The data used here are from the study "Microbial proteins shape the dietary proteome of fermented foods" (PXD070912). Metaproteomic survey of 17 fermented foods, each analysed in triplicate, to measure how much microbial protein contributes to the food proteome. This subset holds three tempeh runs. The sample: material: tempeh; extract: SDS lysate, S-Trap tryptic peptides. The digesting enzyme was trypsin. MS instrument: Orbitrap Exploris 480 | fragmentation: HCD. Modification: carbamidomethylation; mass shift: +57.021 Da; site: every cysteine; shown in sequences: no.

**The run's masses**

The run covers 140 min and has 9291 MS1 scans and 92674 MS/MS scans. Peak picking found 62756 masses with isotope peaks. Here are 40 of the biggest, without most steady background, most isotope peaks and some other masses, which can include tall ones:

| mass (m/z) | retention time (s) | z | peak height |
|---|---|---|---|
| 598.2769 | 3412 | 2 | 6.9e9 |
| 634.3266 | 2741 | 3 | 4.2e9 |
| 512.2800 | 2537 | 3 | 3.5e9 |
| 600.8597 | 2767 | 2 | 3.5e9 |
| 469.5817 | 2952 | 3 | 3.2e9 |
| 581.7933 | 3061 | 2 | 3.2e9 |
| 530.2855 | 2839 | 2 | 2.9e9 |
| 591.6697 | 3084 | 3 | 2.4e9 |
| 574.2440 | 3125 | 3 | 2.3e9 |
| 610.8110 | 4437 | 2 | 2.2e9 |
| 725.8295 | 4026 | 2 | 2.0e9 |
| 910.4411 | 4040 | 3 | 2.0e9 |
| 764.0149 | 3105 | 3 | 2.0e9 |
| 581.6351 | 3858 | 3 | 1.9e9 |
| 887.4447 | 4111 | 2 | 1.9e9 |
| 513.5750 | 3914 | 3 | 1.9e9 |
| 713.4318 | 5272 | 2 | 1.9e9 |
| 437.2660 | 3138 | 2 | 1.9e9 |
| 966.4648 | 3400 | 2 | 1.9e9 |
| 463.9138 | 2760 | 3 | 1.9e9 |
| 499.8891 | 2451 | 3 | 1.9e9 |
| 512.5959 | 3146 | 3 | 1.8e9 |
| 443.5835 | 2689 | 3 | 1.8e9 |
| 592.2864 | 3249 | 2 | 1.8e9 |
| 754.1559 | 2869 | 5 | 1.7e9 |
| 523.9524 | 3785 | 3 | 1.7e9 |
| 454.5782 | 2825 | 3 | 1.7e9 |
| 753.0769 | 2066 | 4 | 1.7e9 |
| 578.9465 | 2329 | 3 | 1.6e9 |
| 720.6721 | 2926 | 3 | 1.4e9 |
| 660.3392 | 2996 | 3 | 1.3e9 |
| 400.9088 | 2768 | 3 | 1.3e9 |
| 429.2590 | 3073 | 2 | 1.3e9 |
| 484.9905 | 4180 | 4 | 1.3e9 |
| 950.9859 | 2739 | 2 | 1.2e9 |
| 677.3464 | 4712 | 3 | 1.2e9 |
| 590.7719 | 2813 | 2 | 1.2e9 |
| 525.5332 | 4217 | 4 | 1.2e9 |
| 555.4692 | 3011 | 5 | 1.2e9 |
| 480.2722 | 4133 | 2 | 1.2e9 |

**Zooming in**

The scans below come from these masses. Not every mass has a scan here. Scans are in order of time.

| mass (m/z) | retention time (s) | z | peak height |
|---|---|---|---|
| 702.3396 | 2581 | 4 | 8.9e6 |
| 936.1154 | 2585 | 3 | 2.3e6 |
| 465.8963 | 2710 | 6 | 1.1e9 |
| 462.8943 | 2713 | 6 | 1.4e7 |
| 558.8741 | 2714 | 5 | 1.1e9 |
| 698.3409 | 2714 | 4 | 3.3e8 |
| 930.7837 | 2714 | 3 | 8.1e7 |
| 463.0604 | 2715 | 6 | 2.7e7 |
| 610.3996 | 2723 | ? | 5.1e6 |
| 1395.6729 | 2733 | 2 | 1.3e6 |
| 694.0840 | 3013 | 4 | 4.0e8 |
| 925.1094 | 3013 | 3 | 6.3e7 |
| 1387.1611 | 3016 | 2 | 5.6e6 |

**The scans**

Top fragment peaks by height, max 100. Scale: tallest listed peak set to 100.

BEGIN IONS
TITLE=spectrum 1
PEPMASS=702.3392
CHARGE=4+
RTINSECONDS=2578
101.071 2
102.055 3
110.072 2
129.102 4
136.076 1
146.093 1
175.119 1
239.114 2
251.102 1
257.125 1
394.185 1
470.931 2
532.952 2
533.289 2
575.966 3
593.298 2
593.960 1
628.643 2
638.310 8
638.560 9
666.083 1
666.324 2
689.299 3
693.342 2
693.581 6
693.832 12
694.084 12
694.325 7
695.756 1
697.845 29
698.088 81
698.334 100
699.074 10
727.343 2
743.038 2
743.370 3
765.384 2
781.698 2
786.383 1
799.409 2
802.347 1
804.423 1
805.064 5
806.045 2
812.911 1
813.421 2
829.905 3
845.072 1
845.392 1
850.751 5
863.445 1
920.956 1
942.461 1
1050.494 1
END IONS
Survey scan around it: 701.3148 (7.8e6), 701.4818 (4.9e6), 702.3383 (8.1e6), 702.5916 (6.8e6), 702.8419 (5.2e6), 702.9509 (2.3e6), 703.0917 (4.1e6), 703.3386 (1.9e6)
Peptide call: QQHGEKEEDEGEQPRPFPFP[+15.9949]RPR, very low, 5%; alternatively QQHGEKEEDEGEQPRPFP[+15.9949]FPRPR, very low, 5%; alternatively QQHGEKEEDEGEQPRPFPFPRP[+15.9949]R, very low, 5%; alternatively QQHGEKEEDEGEQP[+15.9949]RPFPFPRPR, very low, 5%
Localization is not certain.
Matched peaks, assuming the first:
a1	101.071
immonium E	102.055
immonium H	110.072
y1	175.119
b2-H2O	239.114
b2	257.125
b3	394.185
y11³⁺	470.931
y13³⁺	532.952
y13³⁺ M+1	533.289
y14³⁺	575.966
y21⁴⁺	638.310
y21⁴⁺ M+1	638.560
precursor-H2O⁴⁺	697.845
precursor-NH3⁴⁺	698.088
precursor-NH3⁴⁺ M+1	698.334
y18³⁺	743.038
y18³⁺ M+1	743.370
b14-H2O²⁺	802.347
y20³⁺	805.064
y21³⁺	850.751
y14²⁺	863.445
y15²⁺	920.956

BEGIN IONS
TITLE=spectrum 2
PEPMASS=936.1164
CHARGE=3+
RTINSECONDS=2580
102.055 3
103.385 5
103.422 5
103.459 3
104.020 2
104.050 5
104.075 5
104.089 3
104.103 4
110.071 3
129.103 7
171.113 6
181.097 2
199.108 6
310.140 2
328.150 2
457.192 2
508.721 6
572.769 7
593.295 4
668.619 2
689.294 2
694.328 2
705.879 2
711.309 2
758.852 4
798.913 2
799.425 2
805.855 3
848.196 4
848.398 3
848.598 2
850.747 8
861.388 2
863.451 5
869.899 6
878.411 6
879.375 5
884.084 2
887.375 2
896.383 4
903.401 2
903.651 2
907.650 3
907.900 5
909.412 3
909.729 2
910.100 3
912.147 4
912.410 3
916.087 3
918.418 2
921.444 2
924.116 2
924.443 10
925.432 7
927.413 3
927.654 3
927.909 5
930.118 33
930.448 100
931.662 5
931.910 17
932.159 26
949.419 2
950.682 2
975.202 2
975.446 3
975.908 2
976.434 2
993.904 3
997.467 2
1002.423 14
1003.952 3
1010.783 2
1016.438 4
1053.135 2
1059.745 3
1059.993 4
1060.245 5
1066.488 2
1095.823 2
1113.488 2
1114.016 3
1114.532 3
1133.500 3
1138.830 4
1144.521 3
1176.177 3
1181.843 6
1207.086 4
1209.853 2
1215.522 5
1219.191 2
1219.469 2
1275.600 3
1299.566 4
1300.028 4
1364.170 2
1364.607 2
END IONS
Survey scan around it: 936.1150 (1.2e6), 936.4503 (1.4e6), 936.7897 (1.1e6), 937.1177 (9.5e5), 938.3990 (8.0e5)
Peptide call: unidentified

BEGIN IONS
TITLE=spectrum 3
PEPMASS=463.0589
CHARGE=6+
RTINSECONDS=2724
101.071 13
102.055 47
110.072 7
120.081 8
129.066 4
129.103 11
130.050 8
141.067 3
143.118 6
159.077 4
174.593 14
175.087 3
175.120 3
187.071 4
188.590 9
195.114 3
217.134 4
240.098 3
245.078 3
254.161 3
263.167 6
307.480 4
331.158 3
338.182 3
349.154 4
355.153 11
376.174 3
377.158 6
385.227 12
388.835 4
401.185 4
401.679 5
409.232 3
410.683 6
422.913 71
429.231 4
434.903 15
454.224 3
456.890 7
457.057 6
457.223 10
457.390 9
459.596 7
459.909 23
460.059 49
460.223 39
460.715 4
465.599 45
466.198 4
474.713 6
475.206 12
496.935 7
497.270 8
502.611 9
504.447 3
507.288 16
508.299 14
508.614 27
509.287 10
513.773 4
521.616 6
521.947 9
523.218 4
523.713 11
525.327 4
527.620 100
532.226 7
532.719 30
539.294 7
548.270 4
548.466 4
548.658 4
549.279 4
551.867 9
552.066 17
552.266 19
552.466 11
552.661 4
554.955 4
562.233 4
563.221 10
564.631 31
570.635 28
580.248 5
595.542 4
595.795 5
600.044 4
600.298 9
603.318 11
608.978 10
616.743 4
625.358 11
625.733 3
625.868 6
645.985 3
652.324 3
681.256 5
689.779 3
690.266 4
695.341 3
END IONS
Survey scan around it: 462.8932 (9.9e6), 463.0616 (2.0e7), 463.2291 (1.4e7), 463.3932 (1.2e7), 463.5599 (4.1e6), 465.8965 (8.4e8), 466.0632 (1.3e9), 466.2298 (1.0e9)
Peptide call: [-17.0265]-QQHGEKEEDEGEQPRPFPFPRPR, high, 99%
Matched peaks:
immonium Q	101.071
immonium E	102.055
immonium H	110.072
immonium F	120.081
internal GE-CO	159.077
y1	175.120
internal GE	187.071
b2	240.098
internal ED	245.078
y2-H2O	254.161
y4²⁺	263.167
b3	377.158
y6²⁺	385.227
b7-H2O²⁺	401.679
b7²⁺	410.683
y10³⁺	422.913
precursor-H2O⁶⁺	460.059
precursor-NH3⁶⁺	460.223
y11³⁺	465.599
b8-H2O²⁺	466.198
b8²⁺	475.206
y8²⁺	507.288
y4-NH3	508.299
y12³⁺	508.614
b9-H2O²⁺	523.713
y4	525.327
y13³⁺	527.620
b9²⁺	532.719
b5	563.221
y14³⁺	570.635
y15³⁺	608.978
b11-H2O²⁺	616.743
y10-NH3²⁺	625.358
b12²⁺	690.266

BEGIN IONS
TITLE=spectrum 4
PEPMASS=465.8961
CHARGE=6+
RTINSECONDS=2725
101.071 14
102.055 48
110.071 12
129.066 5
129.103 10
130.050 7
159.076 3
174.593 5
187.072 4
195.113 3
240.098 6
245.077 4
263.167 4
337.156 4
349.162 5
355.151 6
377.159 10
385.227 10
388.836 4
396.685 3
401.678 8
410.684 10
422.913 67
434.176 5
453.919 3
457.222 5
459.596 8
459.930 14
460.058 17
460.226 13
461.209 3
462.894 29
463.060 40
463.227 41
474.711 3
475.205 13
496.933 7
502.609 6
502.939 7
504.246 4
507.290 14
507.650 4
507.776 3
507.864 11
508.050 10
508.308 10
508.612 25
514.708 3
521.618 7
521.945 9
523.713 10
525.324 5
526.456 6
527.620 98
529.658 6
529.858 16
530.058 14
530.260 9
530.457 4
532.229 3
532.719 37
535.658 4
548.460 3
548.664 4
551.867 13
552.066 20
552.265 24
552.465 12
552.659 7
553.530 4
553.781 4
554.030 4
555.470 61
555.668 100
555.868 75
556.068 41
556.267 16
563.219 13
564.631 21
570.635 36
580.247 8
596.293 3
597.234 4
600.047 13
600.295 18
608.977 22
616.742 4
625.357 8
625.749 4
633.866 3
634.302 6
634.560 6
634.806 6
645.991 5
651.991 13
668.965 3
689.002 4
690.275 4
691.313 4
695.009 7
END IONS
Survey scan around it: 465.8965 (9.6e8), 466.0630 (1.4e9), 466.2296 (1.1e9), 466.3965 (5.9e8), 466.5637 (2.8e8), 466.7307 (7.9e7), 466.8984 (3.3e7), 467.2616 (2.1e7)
Against scan 3, the neutral mass is about 17.02 Da heavier. Shared peaks include scan 3's y4²⁺, y6²⁺, y8²⁺, y10³⁺, y12³⁺, y13³⁺, y14³⁺ and y15³⁺. Shifted by that mass: scan 3's b5 to 580.247.
Peptide call: QQHGEKEEDEGEQPRPFPFPRPR, high, 99%
Matched peaks:
a1	101.071
immonium E	102.055
immonium H	110.071
b2-NH3	240.098
y4²⁺	263.167
b3-NH3	377.159
y6²⁺	385.227
b7-NH3²⁺	410.684
y10³⁺	422.913
b4-NH3	434.176
precursor-H2O⁶⁺	462.894
precursor-NH3⁶⁺	463.060
precursor-NH3⁶⁺ M+1	463.227
b8-H2O²⁺	474.711
b8-NH3²⁺	475.205
y8²⁺	507.290
y12³⁺	508.612
y4	525.324
y13³⁺	527.620
b9-H2O²⁺	532.229
b9-NH3²⁺	532.719
b5-NH3	563.219
y14³⁺	570.635
b5	580.247
b10-NH3²⁺	597.234
y15³⁺	608.977
y10-NH3²⁺	625.357
b11-NH3²⁺	625.749
y10²⁺	633.866
y16³⁺	651.991
b12-NH3²⁺	690.275
b6-NH3	691.313
y17³⁺	695.009

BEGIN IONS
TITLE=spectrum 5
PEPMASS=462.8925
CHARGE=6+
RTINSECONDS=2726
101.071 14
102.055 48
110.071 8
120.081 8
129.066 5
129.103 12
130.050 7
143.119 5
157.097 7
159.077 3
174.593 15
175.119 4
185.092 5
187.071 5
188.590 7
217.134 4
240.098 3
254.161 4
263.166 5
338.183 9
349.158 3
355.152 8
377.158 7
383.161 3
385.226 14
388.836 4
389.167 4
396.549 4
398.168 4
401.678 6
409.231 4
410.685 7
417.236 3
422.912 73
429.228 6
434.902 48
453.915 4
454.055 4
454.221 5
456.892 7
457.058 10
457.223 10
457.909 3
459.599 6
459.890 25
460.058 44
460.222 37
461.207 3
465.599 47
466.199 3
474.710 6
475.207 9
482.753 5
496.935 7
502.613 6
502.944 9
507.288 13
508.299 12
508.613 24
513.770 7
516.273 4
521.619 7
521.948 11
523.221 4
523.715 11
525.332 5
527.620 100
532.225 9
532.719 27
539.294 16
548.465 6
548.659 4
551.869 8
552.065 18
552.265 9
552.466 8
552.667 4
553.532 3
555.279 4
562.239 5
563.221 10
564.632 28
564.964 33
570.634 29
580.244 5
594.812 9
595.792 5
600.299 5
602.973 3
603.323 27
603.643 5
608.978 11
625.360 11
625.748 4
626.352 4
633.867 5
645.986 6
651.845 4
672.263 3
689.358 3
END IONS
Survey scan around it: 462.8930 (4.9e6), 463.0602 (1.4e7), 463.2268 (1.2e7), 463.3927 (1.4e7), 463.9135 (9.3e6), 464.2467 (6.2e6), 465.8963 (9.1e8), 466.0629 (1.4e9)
Peptide call: unidentified

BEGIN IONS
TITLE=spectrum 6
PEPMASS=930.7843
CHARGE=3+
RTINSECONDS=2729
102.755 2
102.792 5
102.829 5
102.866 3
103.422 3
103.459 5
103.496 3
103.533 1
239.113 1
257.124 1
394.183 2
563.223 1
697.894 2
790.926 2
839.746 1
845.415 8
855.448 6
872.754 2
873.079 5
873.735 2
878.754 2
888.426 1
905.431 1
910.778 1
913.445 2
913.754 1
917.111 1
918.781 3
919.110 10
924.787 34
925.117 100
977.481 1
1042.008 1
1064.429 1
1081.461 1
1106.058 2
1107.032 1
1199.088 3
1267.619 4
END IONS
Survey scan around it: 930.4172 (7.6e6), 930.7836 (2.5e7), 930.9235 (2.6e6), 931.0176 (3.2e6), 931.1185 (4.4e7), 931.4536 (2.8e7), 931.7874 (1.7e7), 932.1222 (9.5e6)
Peptide call: QQHGEKEEDEGEQPRPFPFPRPR, fairly high, 90%
Matched peaks:
b2-H2O	239.113
b2	257.124
b3	394.183
b5-NH3	563.223
y11²⁺	697.894
y13²⁺	790.926
y21³⁺	845.415
y14²⁺	855.448
precursor-H2O³⁺	924.787
precursor-NH3³⁺	925.117
y16²⁺	977.481
y17²⁺	1042.008
b9-NH3	1064.429
b9	1081.461
y18²⁺	1106.058
y20²⁺	1199.088
y21²⁺	1267.619

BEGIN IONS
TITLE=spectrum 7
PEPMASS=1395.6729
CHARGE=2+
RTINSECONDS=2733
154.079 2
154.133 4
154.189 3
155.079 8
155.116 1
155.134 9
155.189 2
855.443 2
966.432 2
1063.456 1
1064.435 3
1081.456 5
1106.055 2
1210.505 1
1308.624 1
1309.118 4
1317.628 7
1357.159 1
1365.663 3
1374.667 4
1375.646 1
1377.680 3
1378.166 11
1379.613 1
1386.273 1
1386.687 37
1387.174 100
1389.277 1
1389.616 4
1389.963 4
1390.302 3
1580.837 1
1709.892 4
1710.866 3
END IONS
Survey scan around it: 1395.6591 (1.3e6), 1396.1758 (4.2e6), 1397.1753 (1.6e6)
The same neutral mass as scan 6, at another charge and at about the same time. Recurring here: scan 6's b9, y14²⁺ and y18²⁺.
Peptide call: QQHGEKEEDEGEQPRPFPFPRPR, low, 60%
Matched peaks:
y14²⁺	855.443
b8	966.432
b9-H2O	1063.456
b9-NH3	1064.435
b9	1081.456
y18²⁺	1106.055
b10	1210.505
b22²⁺	1308.624
precursor-H2O²⁺	1386.687
precursor-NH3²⁺	1387.174
y13	1580.837
y14	1709.892

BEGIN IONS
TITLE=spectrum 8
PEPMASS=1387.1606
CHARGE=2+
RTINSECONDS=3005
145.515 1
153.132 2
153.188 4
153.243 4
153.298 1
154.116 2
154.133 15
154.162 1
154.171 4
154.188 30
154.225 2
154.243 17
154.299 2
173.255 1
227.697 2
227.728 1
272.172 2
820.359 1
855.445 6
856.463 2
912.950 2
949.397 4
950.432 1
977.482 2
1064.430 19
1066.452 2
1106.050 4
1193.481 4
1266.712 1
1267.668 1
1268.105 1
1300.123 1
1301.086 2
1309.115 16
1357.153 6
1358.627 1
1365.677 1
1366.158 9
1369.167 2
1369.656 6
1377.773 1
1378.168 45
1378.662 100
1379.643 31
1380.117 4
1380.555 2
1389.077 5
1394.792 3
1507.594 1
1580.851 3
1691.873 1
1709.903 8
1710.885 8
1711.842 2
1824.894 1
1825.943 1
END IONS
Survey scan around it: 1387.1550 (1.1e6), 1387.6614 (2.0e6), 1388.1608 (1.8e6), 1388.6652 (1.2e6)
Compared with scan 6, this peptide measures about 17.02 Da lighter. Shared peaks include scan 6's y14²⁺, y16²⁺ and y18²⁺. Moved by the same mass: scan 6's b9 to 1064.430.
Peptide call: [-17.0265]-QQHGEKEEDEGEQPRPFPFPRPR, fairly high, 90%
Matched peaks:
y2	272.172
b7	820.359
y14²⁺	855.445
y15²⁺	912.950
b8	949.397
y16²⁺	977.482
b9	1064.430
y18²⁺	1106.050
b10	1193.481
y10	1266.712
b22²⁺	1300.123
y11-NH3	1377.773
precursor-H2O²⁺	1378.168
precursor-NH3²⁺	1378.662
y11	1394.792
b13	1507.594
y13	1580.851
y14-H2O	1691.873
y14	1709.903
y15	1824.894

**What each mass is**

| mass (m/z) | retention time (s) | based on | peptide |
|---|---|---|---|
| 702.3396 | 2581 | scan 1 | QQHGEKEEDEGEQPRPFPFP[+15.9949]RPR (only a guess) |
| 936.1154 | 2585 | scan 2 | unlabelled |
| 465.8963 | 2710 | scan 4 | QQHGEKEEDEGEQPRPFPFPRPR |
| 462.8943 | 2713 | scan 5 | unlabelled |
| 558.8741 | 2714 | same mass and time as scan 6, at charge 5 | QQHGEKEEDEGEQPRPFPFPRPR |
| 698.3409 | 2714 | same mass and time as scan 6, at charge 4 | QQHGEKEEDEGEQPRPFPFPRPR |
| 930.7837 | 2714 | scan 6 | QQHGEKEEDEGEQPRPFPFPRPR |
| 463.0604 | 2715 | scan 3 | [-17.0265]-QQHGEKEEDEGEQPRPFPFPRPR |
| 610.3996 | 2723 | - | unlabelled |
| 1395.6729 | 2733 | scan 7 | QQHGEKEEDEGEQPRPFPFPRPR (uncertain) |
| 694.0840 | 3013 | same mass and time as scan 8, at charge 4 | [-17.0265]-QQHGEKEEDEGEQPRPFPFPRPR |
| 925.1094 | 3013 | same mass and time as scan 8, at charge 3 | [-17.0265]-QQHGEKEEDEGEQPRPFPFPRPR |
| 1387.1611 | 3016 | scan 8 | [-17.0265]-QQHGEKEEDEGEQPRPFPFPRPR |